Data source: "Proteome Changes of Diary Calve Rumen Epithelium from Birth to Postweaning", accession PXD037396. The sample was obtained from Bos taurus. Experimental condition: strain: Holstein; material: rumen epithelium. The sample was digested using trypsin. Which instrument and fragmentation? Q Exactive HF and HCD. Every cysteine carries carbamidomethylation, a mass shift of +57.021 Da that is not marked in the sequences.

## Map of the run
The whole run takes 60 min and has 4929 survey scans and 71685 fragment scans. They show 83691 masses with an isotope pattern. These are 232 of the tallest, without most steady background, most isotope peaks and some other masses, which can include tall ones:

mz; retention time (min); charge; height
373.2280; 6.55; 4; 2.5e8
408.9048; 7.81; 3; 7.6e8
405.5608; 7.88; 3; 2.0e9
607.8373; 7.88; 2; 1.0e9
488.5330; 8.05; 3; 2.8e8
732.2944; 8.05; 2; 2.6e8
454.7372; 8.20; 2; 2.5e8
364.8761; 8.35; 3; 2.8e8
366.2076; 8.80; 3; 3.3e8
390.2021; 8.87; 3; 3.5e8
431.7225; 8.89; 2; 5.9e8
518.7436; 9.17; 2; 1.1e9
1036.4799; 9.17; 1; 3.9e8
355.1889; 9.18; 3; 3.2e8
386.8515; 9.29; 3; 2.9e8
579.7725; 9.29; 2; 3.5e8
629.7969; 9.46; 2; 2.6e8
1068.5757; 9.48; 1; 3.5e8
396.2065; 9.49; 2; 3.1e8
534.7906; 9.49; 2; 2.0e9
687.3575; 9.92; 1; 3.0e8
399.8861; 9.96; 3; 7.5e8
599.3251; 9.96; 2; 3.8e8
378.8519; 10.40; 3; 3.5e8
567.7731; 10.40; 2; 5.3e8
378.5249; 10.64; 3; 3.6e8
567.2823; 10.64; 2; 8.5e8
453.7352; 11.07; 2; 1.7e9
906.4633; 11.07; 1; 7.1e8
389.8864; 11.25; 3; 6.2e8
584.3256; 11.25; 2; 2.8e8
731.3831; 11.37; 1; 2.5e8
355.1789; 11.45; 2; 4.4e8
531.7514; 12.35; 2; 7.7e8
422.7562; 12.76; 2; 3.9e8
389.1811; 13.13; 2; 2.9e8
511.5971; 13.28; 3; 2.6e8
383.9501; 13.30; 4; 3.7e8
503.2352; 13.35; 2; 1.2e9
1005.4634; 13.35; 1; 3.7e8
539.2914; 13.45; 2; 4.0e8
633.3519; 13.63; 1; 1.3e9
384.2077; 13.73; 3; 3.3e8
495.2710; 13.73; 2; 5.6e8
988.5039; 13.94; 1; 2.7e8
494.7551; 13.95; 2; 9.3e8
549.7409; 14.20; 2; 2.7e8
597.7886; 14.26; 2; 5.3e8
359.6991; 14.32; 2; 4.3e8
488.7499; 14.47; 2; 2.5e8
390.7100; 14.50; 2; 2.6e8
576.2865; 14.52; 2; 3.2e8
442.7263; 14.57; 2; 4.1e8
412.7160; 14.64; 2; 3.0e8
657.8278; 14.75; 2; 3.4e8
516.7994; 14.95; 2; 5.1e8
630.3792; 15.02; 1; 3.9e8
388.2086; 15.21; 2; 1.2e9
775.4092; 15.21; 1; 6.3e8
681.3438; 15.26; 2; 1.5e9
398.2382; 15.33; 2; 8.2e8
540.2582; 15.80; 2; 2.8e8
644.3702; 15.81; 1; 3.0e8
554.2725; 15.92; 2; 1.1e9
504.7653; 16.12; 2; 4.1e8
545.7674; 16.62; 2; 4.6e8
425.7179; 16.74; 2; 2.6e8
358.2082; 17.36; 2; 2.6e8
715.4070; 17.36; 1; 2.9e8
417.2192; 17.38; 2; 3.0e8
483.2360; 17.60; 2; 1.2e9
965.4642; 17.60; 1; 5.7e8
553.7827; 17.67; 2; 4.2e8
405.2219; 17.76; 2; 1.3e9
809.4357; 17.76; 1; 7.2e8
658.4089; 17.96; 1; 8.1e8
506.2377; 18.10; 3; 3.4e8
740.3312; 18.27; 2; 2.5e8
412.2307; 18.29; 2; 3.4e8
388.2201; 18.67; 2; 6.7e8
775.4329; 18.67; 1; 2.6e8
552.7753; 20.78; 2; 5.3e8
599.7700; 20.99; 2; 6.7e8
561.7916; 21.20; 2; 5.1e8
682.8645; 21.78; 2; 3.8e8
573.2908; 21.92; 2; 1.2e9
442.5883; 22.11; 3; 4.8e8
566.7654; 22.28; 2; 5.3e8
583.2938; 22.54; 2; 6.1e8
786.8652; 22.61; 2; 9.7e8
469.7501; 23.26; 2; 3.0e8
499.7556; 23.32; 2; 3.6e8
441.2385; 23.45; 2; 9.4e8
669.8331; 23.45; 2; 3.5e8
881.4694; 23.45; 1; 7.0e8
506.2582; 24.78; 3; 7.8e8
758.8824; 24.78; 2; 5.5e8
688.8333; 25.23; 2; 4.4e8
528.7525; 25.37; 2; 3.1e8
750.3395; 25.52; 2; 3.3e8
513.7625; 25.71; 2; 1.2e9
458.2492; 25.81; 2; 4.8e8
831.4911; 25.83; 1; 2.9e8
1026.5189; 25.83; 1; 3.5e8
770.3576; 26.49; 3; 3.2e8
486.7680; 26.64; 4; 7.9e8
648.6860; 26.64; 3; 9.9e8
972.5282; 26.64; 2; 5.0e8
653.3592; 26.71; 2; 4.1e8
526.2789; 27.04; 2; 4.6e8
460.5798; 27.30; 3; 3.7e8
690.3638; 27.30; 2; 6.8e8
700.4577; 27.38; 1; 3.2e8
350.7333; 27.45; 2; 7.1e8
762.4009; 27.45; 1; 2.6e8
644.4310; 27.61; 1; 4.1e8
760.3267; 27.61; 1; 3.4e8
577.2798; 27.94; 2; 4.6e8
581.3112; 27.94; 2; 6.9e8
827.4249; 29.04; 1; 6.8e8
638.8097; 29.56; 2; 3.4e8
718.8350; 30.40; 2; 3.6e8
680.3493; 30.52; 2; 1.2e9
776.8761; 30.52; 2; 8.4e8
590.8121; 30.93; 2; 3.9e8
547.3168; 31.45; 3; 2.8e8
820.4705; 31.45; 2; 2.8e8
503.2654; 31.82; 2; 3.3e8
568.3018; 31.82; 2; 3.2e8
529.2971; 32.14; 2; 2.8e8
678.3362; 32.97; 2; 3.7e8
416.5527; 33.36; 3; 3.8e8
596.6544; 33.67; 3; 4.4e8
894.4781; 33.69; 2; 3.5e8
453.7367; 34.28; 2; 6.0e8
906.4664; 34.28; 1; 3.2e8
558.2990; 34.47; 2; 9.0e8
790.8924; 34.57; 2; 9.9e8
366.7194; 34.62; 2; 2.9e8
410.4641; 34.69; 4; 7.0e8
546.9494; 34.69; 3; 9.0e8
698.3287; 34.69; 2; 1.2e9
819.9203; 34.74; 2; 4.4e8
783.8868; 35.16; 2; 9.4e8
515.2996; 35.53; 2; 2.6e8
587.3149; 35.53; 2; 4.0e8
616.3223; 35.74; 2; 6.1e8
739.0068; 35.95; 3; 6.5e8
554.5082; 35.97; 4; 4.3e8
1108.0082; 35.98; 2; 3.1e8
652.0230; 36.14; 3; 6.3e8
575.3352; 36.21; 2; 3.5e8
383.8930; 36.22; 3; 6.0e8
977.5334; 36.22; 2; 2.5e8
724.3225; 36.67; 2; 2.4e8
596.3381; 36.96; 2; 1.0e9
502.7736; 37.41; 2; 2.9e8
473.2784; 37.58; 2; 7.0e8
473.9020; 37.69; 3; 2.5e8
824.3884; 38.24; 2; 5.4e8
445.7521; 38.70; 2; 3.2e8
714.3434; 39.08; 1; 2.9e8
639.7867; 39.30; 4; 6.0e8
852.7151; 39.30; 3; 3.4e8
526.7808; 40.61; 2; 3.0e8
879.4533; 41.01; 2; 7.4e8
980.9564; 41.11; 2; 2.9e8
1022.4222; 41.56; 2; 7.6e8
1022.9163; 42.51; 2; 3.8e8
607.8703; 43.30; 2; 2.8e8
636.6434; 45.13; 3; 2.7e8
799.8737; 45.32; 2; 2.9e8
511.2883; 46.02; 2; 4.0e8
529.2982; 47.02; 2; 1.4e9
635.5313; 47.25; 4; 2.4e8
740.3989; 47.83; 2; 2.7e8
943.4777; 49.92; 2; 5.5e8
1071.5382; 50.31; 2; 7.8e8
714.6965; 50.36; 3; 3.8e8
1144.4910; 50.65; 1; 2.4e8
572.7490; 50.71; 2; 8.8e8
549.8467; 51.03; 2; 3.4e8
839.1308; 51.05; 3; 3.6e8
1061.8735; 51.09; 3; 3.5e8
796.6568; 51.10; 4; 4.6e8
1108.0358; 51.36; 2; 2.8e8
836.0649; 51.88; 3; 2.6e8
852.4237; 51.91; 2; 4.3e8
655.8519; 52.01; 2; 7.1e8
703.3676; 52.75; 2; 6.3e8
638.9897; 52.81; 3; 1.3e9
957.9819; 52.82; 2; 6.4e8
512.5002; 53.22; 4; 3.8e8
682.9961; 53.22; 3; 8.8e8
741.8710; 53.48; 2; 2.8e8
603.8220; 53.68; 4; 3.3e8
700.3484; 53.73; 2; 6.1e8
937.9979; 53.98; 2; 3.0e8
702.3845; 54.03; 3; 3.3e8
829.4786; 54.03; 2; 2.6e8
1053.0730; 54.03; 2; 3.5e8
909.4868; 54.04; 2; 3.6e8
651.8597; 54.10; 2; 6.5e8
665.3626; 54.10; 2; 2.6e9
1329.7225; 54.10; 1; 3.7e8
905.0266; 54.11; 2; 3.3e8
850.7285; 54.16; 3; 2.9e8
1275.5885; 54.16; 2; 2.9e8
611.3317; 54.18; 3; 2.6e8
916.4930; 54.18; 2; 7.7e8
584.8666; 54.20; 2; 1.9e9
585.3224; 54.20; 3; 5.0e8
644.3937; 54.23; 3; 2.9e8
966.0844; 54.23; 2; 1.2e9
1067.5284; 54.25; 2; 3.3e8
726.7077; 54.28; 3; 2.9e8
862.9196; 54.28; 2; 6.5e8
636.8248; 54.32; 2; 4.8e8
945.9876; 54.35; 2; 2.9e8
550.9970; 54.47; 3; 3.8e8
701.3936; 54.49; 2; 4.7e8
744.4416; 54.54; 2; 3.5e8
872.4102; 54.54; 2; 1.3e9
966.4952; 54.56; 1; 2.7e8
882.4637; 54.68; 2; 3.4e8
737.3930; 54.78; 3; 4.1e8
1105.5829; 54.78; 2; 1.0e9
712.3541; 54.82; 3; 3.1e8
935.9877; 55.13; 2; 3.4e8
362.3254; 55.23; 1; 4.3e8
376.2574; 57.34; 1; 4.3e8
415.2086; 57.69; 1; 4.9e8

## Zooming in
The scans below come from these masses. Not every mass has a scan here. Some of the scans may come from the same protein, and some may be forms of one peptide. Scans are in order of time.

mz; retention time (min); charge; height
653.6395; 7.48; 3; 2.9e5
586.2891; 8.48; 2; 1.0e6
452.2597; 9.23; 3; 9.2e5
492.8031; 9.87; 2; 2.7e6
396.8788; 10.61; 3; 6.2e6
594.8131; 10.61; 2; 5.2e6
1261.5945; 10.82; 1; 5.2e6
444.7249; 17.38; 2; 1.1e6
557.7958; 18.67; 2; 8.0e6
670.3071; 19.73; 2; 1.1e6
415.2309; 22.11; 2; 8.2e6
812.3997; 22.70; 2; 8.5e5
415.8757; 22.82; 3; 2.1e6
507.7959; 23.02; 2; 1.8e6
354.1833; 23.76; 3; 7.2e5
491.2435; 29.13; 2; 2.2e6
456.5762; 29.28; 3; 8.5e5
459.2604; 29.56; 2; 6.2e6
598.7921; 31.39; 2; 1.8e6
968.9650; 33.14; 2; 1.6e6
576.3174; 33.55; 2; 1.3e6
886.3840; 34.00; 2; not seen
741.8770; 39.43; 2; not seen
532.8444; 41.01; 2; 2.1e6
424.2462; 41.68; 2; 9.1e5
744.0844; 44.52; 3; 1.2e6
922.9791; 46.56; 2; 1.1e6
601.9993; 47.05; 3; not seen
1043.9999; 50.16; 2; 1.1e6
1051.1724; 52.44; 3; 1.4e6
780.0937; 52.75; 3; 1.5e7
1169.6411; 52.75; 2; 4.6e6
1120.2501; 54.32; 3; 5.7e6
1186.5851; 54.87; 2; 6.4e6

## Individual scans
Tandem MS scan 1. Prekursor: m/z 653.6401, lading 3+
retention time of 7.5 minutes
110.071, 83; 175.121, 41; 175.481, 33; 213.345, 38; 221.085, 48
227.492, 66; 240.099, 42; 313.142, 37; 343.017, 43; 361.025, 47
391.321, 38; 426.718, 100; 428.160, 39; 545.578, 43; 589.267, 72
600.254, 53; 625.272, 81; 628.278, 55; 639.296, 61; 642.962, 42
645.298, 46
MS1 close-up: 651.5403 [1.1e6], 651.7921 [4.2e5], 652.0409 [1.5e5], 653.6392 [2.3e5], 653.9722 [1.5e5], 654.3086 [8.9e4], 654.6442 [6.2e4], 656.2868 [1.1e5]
Proposed peptide: unknown

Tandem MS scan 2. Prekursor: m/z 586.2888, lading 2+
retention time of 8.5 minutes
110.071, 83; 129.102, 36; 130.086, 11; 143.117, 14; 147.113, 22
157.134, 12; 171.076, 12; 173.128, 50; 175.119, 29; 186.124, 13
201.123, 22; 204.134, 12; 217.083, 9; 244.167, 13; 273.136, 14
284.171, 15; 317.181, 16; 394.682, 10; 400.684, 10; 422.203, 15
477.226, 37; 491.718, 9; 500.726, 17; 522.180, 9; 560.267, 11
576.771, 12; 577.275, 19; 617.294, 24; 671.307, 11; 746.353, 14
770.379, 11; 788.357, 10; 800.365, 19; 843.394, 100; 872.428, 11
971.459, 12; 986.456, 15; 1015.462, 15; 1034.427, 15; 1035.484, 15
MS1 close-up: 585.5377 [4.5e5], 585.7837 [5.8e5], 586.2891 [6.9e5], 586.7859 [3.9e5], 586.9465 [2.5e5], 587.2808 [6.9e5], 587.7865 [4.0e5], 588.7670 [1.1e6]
Proposed peptide: TVQPEGGGPSSR 90%
Protein: Tenascin XB (TNXB, A0AAA9RSG2)
Fragment ions: {"a2": 173.128, "y1": 175.119, "b2": 201.123, "y9^2+": 422.203, "y10-H2O^2+": 477.226, "p-H2O^2+": 577.275, "y7": 617.294, "y8": 746.353, "y9": 843.394, "y10": 971.459}

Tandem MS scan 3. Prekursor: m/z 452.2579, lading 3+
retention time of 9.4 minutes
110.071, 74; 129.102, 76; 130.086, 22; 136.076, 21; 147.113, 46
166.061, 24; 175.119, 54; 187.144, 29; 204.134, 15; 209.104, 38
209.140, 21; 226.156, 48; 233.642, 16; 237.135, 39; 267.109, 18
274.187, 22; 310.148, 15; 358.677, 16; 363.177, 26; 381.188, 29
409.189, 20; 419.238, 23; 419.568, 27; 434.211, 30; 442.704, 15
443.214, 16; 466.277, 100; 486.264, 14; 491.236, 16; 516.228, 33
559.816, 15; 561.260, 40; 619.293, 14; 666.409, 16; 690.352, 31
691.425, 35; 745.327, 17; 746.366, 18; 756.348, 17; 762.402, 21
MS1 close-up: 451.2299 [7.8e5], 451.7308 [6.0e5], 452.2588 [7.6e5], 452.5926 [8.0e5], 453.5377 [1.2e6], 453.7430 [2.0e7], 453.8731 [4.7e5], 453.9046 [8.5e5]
Proposed peptide: VHEGIQPKPPPR 90%
Protein: Sodium/hydrogen exchanger (SLC9A2, E1BB11)
Fragment ions: {"imm(H)": 110.071, "y1": 175.119, "a2": 209.140, "y4^2+": 233.642, "b2": 237.135, "y11^3+": 419.238, "y11^3+ 13C": 419.568, "y4": 466.277, "y10^2+": 559.816, "y6": 691.425}

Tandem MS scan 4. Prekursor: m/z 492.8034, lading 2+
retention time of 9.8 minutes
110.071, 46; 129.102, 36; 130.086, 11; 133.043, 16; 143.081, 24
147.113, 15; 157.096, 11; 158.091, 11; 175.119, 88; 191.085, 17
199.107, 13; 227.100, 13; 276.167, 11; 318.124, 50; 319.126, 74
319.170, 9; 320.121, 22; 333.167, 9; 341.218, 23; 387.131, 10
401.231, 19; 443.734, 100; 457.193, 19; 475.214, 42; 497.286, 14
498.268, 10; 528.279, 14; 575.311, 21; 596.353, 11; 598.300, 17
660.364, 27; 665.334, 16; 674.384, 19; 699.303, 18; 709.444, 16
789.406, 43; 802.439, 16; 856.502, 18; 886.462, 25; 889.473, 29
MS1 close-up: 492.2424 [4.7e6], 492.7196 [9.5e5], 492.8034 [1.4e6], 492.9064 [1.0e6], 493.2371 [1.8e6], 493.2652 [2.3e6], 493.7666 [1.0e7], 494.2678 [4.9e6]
Proposed peptide: KFLVHNVK 90%
Protein: Large ribosomal subunit protein eL32 (RPL32, Q3SZQ6)
Fragment ions: {"imm(H)": 110.071, "y1-H2O": 129.102, "y1-NH3": 130.086, "y1": 147.113, "b2": 276.167, "y4": 497.286, "y5": 596.353, "y6": 709.444, "y7": 856.502}

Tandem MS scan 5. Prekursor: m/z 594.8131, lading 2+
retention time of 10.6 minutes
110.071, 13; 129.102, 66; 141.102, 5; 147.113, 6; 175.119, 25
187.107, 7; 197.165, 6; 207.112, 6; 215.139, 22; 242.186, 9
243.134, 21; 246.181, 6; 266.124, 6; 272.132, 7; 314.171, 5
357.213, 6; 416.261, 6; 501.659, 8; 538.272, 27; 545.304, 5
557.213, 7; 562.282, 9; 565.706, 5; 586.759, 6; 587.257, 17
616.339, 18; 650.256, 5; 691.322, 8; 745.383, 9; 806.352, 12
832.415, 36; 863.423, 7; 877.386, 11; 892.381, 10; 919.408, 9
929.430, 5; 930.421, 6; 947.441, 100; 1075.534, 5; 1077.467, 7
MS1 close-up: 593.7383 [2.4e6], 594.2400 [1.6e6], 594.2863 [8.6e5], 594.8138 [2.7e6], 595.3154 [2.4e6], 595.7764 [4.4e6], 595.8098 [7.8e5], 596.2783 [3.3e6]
Proposed peptide: LKDSEAELQR 99%
Protein: Septin-7 (SEPTIN7, Q6Q137)
Fragment ions: {"y1": 175.119, "internal-EL-CO": 215.139, "b2": 242.186, "internal-EL": 243.134, "internal-AEL": 314.171, "b3": 357.213, "y3": 416.261, "y9^2+": 538.272, "y4": 545.304, "y5": 616.339, "y6": 745.383, "y7": 832.415, "y8-H2O": 929.430, "y8-NH3": 930.421, "y8": 947.441, "y9": 1075.534}

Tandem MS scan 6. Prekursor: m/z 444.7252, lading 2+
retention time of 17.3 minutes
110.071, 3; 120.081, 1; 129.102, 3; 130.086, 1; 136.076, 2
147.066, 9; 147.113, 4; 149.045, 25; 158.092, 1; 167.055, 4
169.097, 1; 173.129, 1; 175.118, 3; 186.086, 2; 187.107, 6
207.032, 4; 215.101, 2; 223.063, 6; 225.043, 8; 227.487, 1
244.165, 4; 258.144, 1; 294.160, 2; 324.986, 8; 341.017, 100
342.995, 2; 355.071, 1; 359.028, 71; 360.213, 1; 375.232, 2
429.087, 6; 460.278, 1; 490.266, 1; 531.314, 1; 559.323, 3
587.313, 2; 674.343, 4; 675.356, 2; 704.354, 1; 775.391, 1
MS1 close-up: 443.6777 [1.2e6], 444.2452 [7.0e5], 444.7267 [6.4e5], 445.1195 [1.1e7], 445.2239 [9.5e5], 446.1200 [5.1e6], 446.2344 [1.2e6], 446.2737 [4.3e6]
Proposed peptide: DVSPDSLR 90%
Protein: Tenascin XB (TNXB, A0AAA9RSG2)
Fragment ions: {"y1-NH3": 158.092, "y1": 175.118, "a2": 187.107, "b2": 215.101, "y5^2+": 294.160, "y3": 375.232, "y4": 490.266, "y5": 587.313, "y6": 674.343}

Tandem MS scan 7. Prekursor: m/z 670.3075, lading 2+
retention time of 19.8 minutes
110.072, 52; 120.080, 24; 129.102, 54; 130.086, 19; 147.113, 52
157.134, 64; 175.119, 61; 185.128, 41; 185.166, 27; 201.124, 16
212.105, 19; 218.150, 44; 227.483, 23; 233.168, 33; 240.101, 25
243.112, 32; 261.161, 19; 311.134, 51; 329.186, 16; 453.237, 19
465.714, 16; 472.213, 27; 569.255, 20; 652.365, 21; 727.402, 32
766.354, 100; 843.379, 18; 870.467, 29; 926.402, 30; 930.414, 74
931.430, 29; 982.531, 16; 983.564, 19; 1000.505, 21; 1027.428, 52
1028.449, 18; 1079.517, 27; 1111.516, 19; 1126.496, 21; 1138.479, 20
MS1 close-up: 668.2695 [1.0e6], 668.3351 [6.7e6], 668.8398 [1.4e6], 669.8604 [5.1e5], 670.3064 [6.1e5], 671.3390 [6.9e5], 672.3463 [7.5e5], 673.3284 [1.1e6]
Proposed peptide: ALQTCPSCFQK 85%; [Gln->pyro-Glu]-QQAVSEEIHCR 10%
Protein: Tetratricopeptide repeat protein 1 (TTC1, Q3ZBR5)
Fragment ions, assuming the first: {"imm(F)": 120.080, "y1-H2O": 129.102, "y1-NH3": 130.086, "y1": 147.113, "a2": 157.134, "b2": 185.128, "y9-H2O^2+": 569.255, "y6": 766.354, "y7": 926.402, "y8": 1027.428, "y9-NH3": 1138.479}

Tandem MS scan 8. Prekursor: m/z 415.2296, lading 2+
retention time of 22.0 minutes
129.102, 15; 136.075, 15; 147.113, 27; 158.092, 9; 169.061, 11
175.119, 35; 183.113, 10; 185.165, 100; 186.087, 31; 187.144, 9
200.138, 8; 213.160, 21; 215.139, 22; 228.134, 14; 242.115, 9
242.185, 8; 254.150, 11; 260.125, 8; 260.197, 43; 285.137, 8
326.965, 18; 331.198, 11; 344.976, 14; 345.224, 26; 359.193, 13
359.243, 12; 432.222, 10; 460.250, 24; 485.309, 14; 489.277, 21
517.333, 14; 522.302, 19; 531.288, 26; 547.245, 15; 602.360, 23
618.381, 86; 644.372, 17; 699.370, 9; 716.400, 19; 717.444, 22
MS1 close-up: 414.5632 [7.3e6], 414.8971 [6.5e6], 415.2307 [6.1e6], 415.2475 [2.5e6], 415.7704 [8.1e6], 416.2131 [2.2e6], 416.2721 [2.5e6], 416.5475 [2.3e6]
Proposed peptide: ANLADLGR 99%
Protein: Elongation factor Ts, mitochondrial (TSFM, P43896)
Fragment ions: {"a2": 158.092, "b2-NH3": 169.061, "y1": 175.119, "b2": 186.087, "y3": 345.224, "y4": 460.250, "y5": 531.288, "y6": 644.372}

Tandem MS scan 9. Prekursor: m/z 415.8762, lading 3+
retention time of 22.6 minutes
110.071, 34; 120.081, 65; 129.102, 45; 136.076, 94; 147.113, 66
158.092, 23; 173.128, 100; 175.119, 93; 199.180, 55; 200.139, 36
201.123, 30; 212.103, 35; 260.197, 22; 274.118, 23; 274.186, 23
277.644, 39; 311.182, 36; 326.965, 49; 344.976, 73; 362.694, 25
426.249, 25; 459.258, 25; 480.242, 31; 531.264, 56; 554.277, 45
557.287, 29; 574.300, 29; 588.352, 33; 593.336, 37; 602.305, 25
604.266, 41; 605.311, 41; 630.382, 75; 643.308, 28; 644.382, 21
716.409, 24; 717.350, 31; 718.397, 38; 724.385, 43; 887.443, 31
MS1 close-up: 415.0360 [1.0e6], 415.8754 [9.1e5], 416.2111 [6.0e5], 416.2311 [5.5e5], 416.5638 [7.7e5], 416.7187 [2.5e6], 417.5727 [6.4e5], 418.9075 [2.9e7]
Proposed peptide: MNLYGLHGGQR 90%
Protein: Tenascin XB (TNXB, A0AAA9RSG2)
Fragment ions: {"imm(H)": 110.071, "imm(Y)": 136.076, "y1-NH3": 158.092, "y1": 175.119, "y5^2+": 277.644, "y7^2+": 362.694, "y5": 554.277, "y7": 724.385, "y8": 887.443}
Probable co-eluting peptide: RPGYGAYDAFK [z=3] - y1 147.113, b3 311.182, y4 480.242, b5 531.264, b6 602.305, y5 643.308

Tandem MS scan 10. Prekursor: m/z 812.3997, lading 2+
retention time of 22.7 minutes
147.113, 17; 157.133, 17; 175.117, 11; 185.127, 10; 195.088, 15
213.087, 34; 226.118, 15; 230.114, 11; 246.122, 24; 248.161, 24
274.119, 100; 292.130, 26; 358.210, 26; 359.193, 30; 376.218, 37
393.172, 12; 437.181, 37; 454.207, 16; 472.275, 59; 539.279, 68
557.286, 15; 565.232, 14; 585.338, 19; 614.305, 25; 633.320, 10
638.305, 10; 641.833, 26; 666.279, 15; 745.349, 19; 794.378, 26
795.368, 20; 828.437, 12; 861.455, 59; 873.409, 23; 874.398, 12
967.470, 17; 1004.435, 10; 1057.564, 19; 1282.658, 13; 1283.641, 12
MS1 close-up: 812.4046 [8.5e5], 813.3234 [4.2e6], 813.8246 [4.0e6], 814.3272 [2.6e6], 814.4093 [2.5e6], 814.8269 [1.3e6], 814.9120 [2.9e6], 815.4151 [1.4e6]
Proposed peptide: GAPDPQTQDAGIPVEK isolated at M+1 65%
Protein: NAD-dependent protein deacylase sirtuin-5, mitochondrial (SIRT5, Q3ZBQ0), if the peptide is right
Fragment ions: {"y1": 147.113, "b3": 226.118, "y4": 472.275, "y12-NH3^2+": 633.320, "y12^2+": 641.833, "b8": 795.368, "y8": 828.437, "y10": 1057.564, "y12": 1282.658}

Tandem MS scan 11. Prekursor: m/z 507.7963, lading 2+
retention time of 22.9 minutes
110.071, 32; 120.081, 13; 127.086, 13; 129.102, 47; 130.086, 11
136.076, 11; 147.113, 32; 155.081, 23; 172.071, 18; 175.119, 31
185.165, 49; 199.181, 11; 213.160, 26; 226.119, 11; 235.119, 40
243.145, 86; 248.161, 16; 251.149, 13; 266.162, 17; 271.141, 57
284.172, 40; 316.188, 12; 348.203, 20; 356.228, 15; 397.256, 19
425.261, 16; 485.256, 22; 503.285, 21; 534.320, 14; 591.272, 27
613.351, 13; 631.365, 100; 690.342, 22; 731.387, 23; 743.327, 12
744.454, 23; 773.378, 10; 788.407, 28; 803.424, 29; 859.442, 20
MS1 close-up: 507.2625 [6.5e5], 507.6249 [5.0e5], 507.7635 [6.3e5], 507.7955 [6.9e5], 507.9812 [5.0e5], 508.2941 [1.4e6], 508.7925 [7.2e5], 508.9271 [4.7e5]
Proposed peptide: NKLFDHLK 85%
Protein: DnaJ homolog subfamily C member 21 (DNAJC21, Q0II91)
Fragment ions: {"imm(H)": 110.071, "imm(F)": 120.081, "y1-H2O": 129.102, "y1-NH3": 130.086, "y1": 147.113, "b2-NH3": 226.119, "b2": 243.145, "b3": 356.228, "y3": 397.256}

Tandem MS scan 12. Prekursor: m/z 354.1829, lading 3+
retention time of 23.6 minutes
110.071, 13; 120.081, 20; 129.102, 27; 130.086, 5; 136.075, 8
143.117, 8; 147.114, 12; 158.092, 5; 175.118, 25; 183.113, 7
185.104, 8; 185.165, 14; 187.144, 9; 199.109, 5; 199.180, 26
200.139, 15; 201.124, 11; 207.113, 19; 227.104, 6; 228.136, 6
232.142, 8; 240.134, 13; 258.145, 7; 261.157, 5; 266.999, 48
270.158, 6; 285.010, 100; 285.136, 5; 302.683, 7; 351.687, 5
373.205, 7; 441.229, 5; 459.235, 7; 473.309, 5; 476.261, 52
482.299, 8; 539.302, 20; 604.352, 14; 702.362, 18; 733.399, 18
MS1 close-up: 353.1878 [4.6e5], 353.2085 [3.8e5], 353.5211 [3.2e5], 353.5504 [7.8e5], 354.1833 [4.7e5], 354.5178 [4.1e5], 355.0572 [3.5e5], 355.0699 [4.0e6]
Proposed peptide: MNLYGLHGR 99%
Protein: Tenascin XB (TNXB, A0AAA9RSG2)
Fragment ions: {"imm(H)": 110.071, "imm(Y)": 136.075, "y1-NH3": 158.092, "y1": 175.118, "y3^2+": 185.104, "y2": 232.142, "y5^2+": 270.158, "y6^2+": 351.687, "y5": 539.302, "y6": 702.362}

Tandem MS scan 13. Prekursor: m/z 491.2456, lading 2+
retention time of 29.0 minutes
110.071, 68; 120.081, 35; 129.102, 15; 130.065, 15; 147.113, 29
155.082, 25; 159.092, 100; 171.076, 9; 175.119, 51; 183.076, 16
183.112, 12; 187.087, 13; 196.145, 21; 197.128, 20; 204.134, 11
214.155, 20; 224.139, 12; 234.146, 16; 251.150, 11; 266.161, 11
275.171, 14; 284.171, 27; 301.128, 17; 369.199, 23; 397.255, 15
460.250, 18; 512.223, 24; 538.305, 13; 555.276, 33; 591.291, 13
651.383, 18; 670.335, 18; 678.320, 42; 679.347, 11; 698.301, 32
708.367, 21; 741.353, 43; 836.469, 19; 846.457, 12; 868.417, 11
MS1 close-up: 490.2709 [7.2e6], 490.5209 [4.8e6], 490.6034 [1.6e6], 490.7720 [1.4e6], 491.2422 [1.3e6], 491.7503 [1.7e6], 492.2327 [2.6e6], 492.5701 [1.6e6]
Proposed peptide: [Gln->pyro-Glu]-QAESWLHK 99%
Protein: Elongation factor Ts, mitochondrial (TSFM, P43896)
Fragment ions: {"imm(H)": 110.071, "y1-H2O": 129.102, "y1": 147.113, "a2": 155.082, "imm(W)": 159.092, "b2": 183.076, "y2-H2O": 266.161, "y2": 284.171, "y3": 397.255}

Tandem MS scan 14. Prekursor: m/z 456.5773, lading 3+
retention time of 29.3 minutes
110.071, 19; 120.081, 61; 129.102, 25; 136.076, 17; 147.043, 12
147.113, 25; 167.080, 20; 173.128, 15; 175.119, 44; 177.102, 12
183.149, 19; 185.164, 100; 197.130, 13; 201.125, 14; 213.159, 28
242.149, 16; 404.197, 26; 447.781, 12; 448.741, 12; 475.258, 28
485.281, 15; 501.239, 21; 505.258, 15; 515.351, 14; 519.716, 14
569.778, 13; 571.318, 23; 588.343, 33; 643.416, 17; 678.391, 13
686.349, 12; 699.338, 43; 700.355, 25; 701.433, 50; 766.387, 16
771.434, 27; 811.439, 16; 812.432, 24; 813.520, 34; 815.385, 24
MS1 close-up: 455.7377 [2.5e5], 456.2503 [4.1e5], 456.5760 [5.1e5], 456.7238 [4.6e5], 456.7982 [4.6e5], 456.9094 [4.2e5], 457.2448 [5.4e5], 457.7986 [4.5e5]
Proposed peptide: VLQNFSFKPCK 90%
Protein: Cytochrome P450 3A (CYP3A4, A5D9D8)
Fragment ions: {"imm(F)": 120.081, "y1-H2O": 129.102, "y1": 147.113, "a2": 185.164, "b2": 213.159, "y3": 404.197, "y8-H2O^2+": 505.258, "y9-NH3^2+": 569.778, "y6": 766.387}

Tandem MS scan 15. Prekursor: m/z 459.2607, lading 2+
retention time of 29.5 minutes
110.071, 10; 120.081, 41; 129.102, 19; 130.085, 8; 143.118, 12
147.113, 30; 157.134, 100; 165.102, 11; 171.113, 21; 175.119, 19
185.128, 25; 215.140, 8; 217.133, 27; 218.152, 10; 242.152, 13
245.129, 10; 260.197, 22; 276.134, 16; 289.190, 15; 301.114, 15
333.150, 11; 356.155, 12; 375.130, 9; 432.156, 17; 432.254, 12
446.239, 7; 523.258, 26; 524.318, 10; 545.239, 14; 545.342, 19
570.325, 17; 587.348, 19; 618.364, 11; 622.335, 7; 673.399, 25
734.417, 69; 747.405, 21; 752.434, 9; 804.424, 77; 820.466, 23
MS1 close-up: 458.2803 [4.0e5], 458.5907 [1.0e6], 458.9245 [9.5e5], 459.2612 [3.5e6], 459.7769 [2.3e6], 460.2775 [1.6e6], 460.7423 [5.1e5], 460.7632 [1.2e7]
Proposed peptide: LGENMILK 99%
Protein: Elongation factor Ts, mitochondrial (TSFM, P43896)
Fragment ions: {"y1-H2O": 129.102, "y1-NH3": 130.085, "a2": 143.118, "y1": 147.113, "b2": 171.113, "y2": 260.197, "internal-GEN": 301.114, "internal-ENM": 375.130, "internal-GENM": 432.156, "b5": 545.239, "y5": 618.364, "y6": 747.405, "y7": 804.424}

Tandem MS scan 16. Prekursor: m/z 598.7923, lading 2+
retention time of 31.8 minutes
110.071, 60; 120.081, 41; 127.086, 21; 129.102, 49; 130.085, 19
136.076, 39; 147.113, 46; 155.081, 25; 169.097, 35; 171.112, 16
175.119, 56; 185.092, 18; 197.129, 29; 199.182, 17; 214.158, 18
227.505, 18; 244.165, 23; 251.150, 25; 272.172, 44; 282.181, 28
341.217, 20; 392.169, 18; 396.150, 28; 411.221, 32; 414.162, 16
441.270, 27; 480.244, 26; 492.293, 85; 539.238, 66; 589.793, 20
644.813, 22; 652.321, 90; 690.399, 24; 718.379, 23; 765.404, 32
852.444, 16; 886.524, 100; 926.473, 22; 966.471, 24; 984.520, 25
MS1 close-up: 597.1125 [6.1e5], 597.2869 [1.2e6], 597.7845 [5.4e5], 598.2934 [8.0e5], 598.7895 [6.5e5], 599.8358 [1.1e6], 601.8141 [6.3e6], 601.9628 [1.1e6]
Proposed peptide: ETNSILFCGR 99%
Protein: Serpin B8 (SERPINB8, Q5BIR5)
Fragment ions: {"imm(F)": 120.081, "y1": 175.119, "y3": 392.169, "b4-H2O": 414.162, "y4": 539.238, "y5": 652.321, "y6": 765.404, "y7": 852.444, "y8": 966.471}

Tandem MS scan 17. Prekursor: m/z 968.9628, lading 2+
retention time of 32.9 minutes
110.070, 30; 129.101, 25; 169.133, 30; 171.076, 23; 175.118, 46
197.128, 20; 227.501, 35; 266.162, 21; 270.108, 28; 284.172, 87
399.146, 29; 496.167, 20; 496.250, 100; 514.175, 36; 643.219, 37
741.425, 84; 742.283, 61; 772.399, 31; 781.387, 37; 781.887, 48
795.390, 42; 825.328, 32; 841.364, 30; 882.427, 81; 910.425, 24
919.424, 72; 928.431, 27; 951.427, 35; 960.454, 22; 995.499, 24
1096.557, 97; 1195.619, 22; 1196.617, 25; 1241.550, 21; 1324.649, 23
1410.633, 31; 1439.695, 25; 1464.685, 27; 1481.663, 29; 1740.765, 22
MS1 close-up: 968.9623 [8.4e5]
Proposed peptide: VPGDEDEVTISGLEPDHK 99%
Protein: Tenascin XB (TNXB, A0AAA9RSG2)
Fragment ions: {"imm(H)": 110.070, "y1-H2O": 129.101, "a2": 169.133, "b2": 197.128, "y2-H2O": 266.162, "internal-PGD": 270.108, "y2": 284.172, "internal-PGDE": 399.146, "y4": 496.250, "internal-PGDED": 514.175, "internal-PGDEDE": 643.219, "b7": 742.283, "y7": 795.390, "b8": 841.364, "y8": 882.427, "y17-H2O^2+": 910.425, "y17^2+": 919.424, "p-NH3^2+": 960.454, "y9": 995.499, "y10": 1096.557, "y11": 1195.619, "y11 13C": 1196.617, "y12": 1324.649, "y13": 1439.695, "y16": 1740.765}

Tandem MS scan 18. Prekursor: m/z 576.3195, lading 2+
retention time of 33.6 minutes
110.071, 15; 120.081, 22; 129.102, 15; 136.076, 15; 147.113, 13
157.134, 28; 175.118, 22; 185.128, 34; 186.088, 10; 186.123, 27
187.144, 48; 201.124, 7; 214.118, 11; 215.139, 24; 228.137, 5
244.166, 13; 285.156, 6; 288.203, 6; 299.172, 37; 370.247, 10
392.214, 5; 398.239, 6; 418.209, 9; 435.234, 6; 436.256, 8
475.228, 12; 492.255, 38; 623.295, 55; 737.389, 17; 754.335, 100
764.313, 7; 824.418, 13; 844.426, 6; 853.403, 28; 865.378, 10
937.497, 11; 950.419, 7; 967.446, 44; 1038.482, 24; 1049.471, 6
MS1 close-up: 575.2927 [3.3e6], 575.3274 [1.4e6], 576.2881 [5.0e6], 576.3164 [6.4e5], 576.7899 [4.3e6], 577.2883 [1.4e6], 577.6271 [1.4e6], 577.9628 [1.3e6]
Proposed peptide: TLLSPTFTSGK 99%
Protein: Cytochrome P450 3A (CYP3A4, A5D9D8)
Fragment ions: {"imm(F)": 120.081, "y1-H2O": 129.102, "y1": 147.113, "y2-H2O": 186.123, "a2": 187.144, "b2": 215.139, "y4": 392.214, "y7": 737.389, "y8": 824.418, "y9": 937.497}
Probable co-eluting peptide: LANVMMGPYR [z=2] - y1 175.118, b2 185.128, b3 299.172, b4 398.239, y3 435.234, y4 492.255, y5 623.295, y6 754.335, y7 853.403, y8 967.446, y9 1038.482

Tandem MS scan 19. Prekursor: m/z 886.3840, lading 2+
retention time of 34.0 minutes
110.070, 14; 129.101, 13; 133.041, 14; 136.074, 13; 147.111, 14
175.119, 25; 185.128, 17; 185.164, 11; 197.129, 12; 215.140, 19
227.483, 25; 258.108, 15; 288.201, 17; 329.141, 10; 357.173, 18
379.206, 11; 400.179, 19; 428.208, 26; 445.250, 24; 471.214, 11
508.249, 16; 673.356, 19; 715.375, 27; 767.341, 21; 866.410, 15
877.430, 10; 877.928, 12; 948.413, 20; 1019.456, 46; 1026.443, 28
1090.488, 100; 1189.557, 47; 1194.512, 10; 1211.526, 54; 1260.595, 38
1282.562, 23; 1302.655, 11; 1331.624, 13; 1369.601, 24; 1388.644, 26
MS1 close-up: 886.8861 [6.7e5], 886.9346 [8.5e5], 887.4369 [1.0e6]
Proposed peptide: ELCSAGQCVCVEGFR 99%
Protein: Tenascin XB (TNXB, A0AAA9RSG2)
Fragment ions: {"imm(C(cam))": 133.041, "y1": 175.119, "a2": 215.140, "y3": 379.206, "y4": 508.249, "y6": 767.341, "y7": 866.410, "y8": 1026.443, "y10-NH3": 1194.512, "y10": 1211.526, "y11": 1282.562, "y12": 1369.601}
Probable co-eluting peptide: LAAEGAAVAACDLDGAAAR [z=2] - b2 185.128, y5 445.250, y7 673.356, y9 948.413, y10 1019.456, y11 1090.488, y12 1189.557, y13 1260.595, y14 1331.624, y15 1388.644

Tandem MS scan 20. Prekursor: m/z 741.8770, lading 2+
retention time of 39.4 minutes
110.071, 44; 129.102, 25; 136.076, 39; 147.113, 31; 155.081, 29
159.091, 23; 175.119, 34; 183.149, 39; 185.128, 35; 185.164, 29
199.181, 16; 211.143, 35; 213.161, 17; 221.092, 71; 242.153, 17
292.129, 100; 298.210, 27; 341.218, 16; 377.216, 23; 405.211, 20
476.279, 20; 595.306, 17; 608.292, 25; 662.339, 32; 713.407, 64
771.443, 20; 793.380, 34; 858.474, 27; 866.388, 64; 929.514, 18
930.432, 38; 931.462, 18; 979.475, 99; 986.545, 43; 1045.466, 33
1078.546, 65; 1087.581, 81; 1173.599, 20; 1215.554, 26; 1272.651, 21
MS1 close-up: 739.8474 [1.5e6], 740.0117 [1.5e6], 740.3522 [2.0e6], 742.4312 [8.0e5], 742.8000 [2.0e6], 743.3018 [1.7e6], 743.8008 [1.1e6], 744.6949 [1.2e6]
Proposed peptide: YGALVICETSELK 99%
Protein: Elongation factor Ts, mitochondrial (TSFM, P43896)
Fragment ions: {"y1-H2O": 129.102, "imm(Y)": 136.076, "y1": 147.113, "b2": 221.092, "b3": 292.129, "internal-GALV": 341.218, "a4": 377.216, "b4": 405.211, "y7": 866.388, "y8": 979.475, "y9": 1078.546}

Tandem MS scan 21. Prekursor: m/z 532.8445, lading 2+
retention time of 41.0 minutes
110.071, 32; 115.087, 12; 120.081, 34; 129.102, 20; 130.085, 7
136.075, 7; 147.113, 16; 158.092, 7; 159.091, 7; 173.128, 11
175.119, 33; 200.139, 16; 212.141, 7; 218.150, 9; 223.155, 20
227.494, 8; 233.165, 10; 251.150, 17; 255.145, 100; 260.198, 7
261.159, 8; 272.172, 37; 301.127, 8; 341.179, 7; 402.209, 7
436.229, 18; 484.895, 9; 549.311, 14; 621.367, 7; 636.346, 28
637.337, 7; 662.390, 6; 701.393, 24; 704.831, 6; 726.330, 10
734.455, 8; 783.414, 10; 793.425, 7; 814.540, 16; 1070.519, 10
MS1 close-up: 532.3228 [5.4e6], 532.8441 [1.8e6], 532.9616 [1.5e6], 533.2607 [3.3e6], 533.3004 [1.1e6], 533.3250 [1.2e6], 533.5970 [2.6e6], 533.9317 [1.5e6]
Proposed peptide: HLLGLSLIAK 99%
Protein: Peroxisomal carnitine O-octanoyltransferase (CROT, O19094)
Fragment ions: {"imm(H)": 110.071, "y1-H2O": 129.102, "y1-NH3": 130.085, "y1": 147.113, "y2-H2O": 200.139, "y2": 218.150, "a2": 223.155, "b2": 251.150, "b6": 621.367, "b7": 734.455, "y8": 814.540}

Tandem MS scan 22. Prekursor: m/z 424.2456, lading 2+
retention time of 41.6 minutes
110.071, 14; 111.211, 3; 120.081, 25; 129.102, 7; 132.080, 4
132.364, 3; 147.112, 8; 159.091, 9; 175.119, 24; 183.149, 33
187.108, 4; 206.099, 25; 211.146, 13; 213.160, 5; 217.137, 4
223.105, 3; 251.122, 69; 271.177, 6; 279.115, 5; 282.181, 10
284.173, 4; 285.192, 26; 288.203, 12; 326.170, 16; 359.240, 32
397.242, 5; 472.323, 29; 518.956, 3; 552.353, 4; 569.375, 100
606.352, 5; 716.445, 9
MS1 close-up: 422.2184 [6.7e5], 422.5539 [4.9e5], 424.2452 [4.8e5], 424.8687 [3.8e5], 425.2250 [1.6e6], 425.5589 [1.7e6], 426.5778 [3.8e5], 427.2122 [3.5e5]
Proposed peptide: MFPIAIR 99%
Protein: Cytochrome P450 3A (CYP3A4, A5D9D8)
Fragment ions: {"imm(F)": 120.081, "y1": 175.119, "a2": 251.122, "y2-NH3": 271.177, "b2": 279.115, "internal-PIA": 282.181, "y5^2+": 285.192, "y2": 288.203, "y3": 359.240, "y4": 472.323, "y5-NH3": 552.353, "y5": 569.375, "y6": 716.445}

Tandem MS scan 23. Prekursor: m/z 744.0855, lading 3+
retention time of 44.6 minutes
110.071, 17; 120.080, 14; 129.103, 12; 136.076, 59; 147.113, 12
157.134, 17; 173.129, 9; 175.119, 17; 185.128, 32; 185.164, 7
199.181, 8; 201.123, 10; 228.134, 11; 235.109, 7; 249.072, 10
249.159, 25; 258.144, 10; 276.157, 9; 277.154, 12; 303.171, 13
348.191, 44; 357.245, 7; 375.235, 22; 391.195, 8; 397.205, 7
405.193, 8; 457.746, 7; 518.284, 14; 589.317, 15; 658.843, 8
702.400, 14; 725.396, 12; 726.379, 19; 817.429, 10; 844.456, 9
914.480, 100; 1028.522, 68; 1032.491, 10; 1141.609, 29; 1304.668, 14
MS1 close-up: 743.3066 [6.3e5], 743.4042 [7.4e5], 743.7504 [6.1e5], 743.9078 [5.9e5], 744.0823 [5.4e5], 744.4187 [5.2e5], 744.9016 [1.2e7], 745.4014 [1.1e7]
Proposed peptide: LLTHITLELQHYHQLLEK isolated at M+1 50%
Protein: Methionine--tRNA ligase, cytoplasmic (MARS1, Q2T9L8), if the peptide is right
Fragment ions: {"imm(H)": 110.071, "y1-H2O": 129.103, "imm(Y)": 136.076, "y1": 147.113, "a2": 199.181, "y2-H2O": 258.144, "y2": 276.157, "y9-H2O^2+": 589.317, "y13-H2O^2+": 817.429}

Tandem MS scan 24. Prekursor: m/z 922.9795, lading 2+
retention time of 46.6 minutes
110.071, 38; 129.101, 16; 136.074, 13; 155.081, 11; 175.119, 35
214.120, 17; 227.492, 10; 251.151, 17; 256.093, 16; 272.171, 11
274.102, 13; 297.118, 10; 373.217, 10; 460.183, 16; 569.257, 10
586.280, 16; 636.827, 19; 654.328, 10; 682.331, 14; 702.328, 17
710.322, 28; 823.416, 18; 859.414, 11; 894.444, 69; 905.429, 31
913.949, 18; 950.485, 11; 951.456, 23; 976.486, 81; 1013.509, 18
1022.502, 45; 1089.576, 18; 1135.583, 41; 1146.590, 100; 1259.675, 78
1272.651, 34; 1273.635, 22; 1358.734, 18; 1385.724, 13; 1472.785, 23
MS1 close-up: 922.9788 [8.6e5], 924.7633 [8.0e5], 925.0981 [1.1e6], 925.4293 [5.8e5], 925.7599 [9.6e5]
Proposed peptide: GSEVNVIGIGTSVVTCPR 98%
Protein: Nicotinate phosphoribosyltransferase (NAPRT, A5PK51)
Fragment ions: {"y1": 175.119, "internal-VN": 214.120, "b3-H2O": 256.093, "y2": 272.171, "b3": 274.102, "b6-NH3": 569.257, "b6": 586.280, "y9": 976.486, "y10": 1089.576, "y11": 1146.590, "y12": 1259.675, "y13": 1358.734, "y14": 1472.785}

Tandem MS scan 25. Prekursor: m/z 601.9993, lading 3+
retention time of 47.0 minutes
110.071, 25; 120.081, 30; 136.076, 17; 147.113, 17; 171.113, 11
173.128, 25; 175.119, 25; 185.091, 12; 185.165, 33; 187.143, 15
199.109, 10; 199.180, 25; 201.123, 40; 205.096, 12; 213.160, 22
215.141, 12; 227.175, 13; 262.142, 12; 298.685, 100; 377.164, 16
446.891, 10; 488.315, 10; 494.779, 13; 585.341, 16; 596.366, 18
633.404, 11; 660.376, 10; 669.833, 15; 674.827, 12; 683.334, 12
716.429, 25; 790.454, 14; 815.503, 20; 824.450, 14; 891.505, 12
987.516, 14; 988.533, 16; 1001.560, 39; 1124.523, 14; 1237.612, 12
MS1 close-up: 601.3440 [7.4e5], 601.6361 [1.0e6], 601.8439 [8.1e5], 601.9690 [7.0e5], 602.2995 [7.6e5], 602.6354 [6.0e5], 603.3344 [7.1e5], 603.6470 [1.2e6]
Proposed peptide: VLLLQLEDGKDLEYR 90%
Protein: Unconventional myosin-Va (MYO5A, G3MZH3)
Fragment ions: {"imm(Y)": 136.076, "y1": 175.119, "a2": 185.165, "b2": 213.160, "y11-NH3^2+": 674.827, "y11^2+": 683.334, "y9": 1124.523, "y10": 1237.612}

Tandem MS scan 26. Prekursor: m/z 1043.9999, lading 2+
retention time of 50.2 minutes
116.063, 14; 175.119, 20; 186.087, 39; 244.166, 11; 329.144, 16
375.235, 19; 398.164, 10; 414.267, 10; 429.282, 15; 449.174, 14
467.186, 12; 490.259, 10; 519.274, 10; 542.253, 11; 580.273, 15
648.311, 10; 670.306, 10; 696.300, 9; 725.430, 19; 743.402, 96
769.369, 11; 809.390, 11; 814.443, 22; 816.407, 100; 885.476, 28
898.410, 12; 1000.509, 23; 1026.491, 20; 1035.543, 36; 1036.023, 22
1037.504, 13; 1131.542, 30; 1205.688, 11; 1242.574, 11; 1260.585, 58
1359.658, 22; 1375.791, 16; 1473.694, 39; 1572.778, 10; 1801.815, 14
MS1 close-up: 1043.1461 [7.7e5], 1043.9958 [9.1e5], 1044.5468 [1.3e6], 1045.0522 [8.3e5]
Proposed peptide: no reliable match

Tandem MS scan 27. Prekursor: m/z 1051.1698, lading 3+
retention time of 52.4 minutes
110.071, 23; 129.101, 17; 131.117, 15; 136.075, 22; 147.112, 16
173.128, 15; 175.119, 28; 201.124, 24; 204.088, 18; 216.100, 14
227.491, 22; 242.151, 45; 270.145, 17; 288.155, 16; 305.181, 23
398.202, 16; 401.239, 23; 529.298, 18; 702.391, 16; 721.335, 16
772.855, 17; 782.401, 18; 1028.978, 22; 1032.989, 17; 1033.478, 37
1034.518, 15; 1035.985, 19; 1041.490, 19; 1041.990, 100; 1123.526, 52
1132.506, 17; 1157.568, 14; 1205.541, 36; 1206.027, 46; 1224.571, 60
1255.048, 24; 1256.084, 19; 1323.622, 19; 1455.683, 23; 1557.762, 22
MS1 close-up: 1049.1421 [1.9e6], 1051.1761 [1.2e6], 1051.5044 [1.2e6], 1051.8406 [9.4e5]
Proposed peptide: IQSSLLVFCLDDDSPHVTPEDYSQVSAK isolated at M+1 90%
Protein: Peroxisomal carnitine O-octanoyltransferase (CROT, O19094)
Fragment ions: {"imm(H)": 110.071, "y1-H2O": 129.101, "imm(Y)": 136.075, "y1": 147.112, "y2-NH3": 201.124, "b2": 242.151, "y3-NH3": 288.155, "y3": 305.181, "b4-H2O": 398.202, "internal-SSLL": 401.239, "b5": 529.298, "y7": 782.401, "y10": 1123.526, "y21^2+": 1205.541, "y11": 1224.571, "y22^2+": 1255.048, "y12": 1323.622, "y14": 1557.762}

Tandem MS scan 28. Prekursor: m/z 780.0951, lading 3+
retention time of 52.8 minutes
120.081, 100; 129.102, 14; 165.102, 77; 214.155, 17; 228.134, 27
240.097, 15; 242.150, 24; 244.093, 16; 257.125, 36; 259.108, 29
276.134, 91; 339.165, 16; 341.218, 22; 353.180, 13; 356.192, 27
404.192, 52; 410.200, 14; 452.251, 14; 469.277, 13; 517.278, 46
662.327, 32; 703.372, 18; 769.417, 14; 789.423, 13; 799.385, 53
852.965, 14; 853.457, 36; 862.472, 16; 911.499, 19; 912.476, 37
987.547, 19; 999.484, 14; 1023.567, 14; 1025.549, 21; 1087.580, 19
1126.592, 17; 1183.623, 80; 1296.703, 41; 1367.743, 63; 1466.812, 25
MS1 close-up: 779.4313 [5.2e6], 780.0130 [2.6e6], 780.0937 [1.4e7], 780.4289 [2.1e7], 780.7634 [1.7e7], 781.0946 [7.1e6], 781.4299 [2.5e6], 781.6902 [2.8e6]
Proposed peptide: FQQLVQQVALGTLLHCQNLK 99%
Protein: Elongation factor Ts, mitochondrial (TSFM, P43896)
Fragment ions: {"imm(F)": 120.081, "y1-H2O": 129.102, "internal-QL-CO": 214.155, "internal-VQ": 228.134, "internal-QL": 242.150, "internal-QQ": 257.125, "b2-NH3": 259.108, "b2": 276.134, "internal-QLV": 341.218, "internal-VQQ": 356.192, "b3": 404.192, "internal-QQLV": 469.277, "b4": 517.278, "y5": 662.327, "y14-NH3^2+": 789.423, "y6": 799.385, "y15-H2O^2+": 852.965, "y15-NH3^2+": 853.457, "y16^2+": 911.499, "y7": 912.476, "y18-NH3^2+": 1023.567, "y8": 1025.549, "b19-H2O^2+": 1087.580, "y9": 1126.592, "y10": 1183.623, "y11": 1296.703, "y12": 1367.743, "y13": 1466.812}

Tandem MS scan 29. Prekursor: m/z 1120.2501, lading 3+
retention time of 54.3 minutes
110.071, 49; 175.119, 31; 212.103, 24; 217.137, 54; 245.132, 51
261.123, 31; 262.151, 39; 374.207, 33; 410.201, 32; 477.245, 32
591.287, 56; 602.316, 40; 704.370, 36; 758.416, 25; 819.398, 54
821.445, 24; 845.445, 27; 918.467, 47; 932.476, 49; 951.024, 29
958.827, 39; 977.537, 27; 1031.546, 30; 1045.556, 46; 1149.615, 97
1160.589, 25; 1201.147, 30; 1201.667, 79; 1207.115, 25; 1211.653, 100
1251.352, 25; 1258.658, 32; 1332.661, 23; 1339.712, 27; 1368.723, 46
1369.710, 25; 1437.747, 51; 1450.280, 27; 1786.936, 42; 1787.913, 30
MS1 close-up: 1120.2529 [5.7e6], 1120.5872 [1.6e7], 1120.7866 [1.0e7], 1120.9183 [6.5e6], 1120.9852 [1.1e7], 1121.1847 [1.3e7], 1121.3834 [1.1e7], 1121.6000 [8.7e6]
Proposed peptide: MLSQPYLLDPSITLGQYVQPHGVSVVDFVR 90%
Protein: Elongation factor Ts, mitochondrial (TSFM, P43896)
Fragment ions: {"imm(H)": 110.071, "y1": 175.119, "a2": 217.137, "b2": 245.132, "internal-PYL": 374.207, "internal-PYLLD": 602.316, "y7": 821.445, "y9": 977.537, "y21^2+": 1149.615, "y22^2+": 1207.115, "y11": 1211.653, "y12": 1339.712, "y26^2+": 1450.280, "y16": 1786.936}
Probable co-eluting peptide: TEEKPIFSLDTISSAESMSIYDDIDADVLR [z=3] - b7 845.445, b8 932.476, b9 1045.556, b10 1160.589

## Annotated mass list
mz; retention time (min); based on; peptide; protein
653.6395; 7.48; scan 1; no label; -
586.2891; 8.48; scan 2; TVQPEGGGPSSR; TNXB
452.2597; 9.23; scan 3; VHEGIQPKPPPR; SLC9A2
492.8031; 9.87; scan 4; KFLVHNVK; RPL32
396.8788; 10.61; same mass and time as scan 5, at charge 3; LKDSEAELQR; SEPTIN7
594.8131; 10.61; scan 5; LKDSEAELQR; SEPTIN7
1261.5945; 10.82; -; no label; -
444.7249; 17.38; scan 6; DVSPDSLR; TNXB
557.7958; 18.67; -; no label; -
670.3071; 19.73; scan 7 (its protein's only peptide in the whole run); ALQTCPSCFQK; TTC1 (rests on one peptide)
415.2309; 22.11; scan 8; ANLADLGR; TSFM
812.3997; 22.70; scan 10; GAPDPQTQDAGIPVEK isolated at M+1 (uncertain); SIRT5, if the peptide is right
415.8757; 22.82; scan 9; MNLYGLHGGQR; TNXB
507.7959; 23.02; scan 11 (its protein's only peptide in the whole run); NKLFDHLK; DNAJC21 (rests on one peptide)
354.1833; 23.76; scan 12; MNLYGLHGR; TNXB
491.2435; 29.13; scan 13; [Gln->pyro-Glu]-QAESWLHK; TSFM
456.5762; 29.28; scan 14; VLQNFSFKPCK; CYP3A4
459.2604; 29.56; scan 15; LGENMILK; TSFM
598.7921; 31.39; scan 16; ETNSILFCGR; SERPINB8
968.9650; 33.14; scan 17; VPGDEDEVTISGLEPDHK; TNXB
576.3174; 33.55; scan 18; TLLSPTFTSGK; CYP3A4
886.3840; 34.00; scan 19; ELCSAGQCVCVEGFR; TNXB
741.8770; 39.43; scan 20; YGALVICETSELK; TSFM
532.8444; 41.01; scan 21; HLLGLSLIAK; CROT
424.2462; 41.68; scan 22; MFPIAIR; CYP3A4
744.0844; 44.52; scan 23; LLTHITLELQHYHQLLEK isolated at M+1 (uncertain); MARS1, if the peptide is right
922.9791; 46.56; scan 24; GSEVNVIGIGTSVVTCPR; NAPRT
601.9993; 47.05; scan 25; VLLLQLEDGKDLEYR; MYO5A
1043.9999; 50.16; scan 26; no label; -
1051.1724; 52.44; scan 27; IQSSLLVFCLDDDSPHVTPEDYSQVSAK isolated at M+1; CROT
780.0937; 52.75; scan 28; FQQLVQQVALGTLLHCQNLK; TSFM
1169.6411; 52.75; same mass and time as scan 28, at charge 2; FQQLVQQVALGTLLHCQNLK; TSFM
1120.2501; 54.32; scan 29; MLSQPYLLDPSITLGQYVQPHGVSVVDFVR; TSFM
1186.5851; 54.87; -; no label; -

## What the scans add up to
- Scans 2, 6, 9, 12, 17 and 19: 6 peptides of Tenascin XB (TNXB, A0AAA9RSG2). These scans cover residues 46-57, 695-709, 1571-1579, 1816-1826, 2419-2436 and 3696-3703 of its 4372 residues.
- Scans 8, 13, 15, 20, 28 and 29: 6 peptides of Elongation factor Ts, mitochondrial (TSFM, P43896). These scans cover residues 90-97, 147-166, 206-213, 247-267 and 296-325 of its 338 residues.
- Scans 14, 18 and 22: 3 peptides of Cytochrome P450 3A (CYP3A4, A5D9D8). These scans cover residues 131-141, 366-372 and 459-469 of its 503 residues.
- Scans 21 and 27: 2 peptides of Peroxisomal carnitine O-octanoyltransferase (CROT, O19094). These scans cover residues 269-296 and 506-515 of its 612 residues.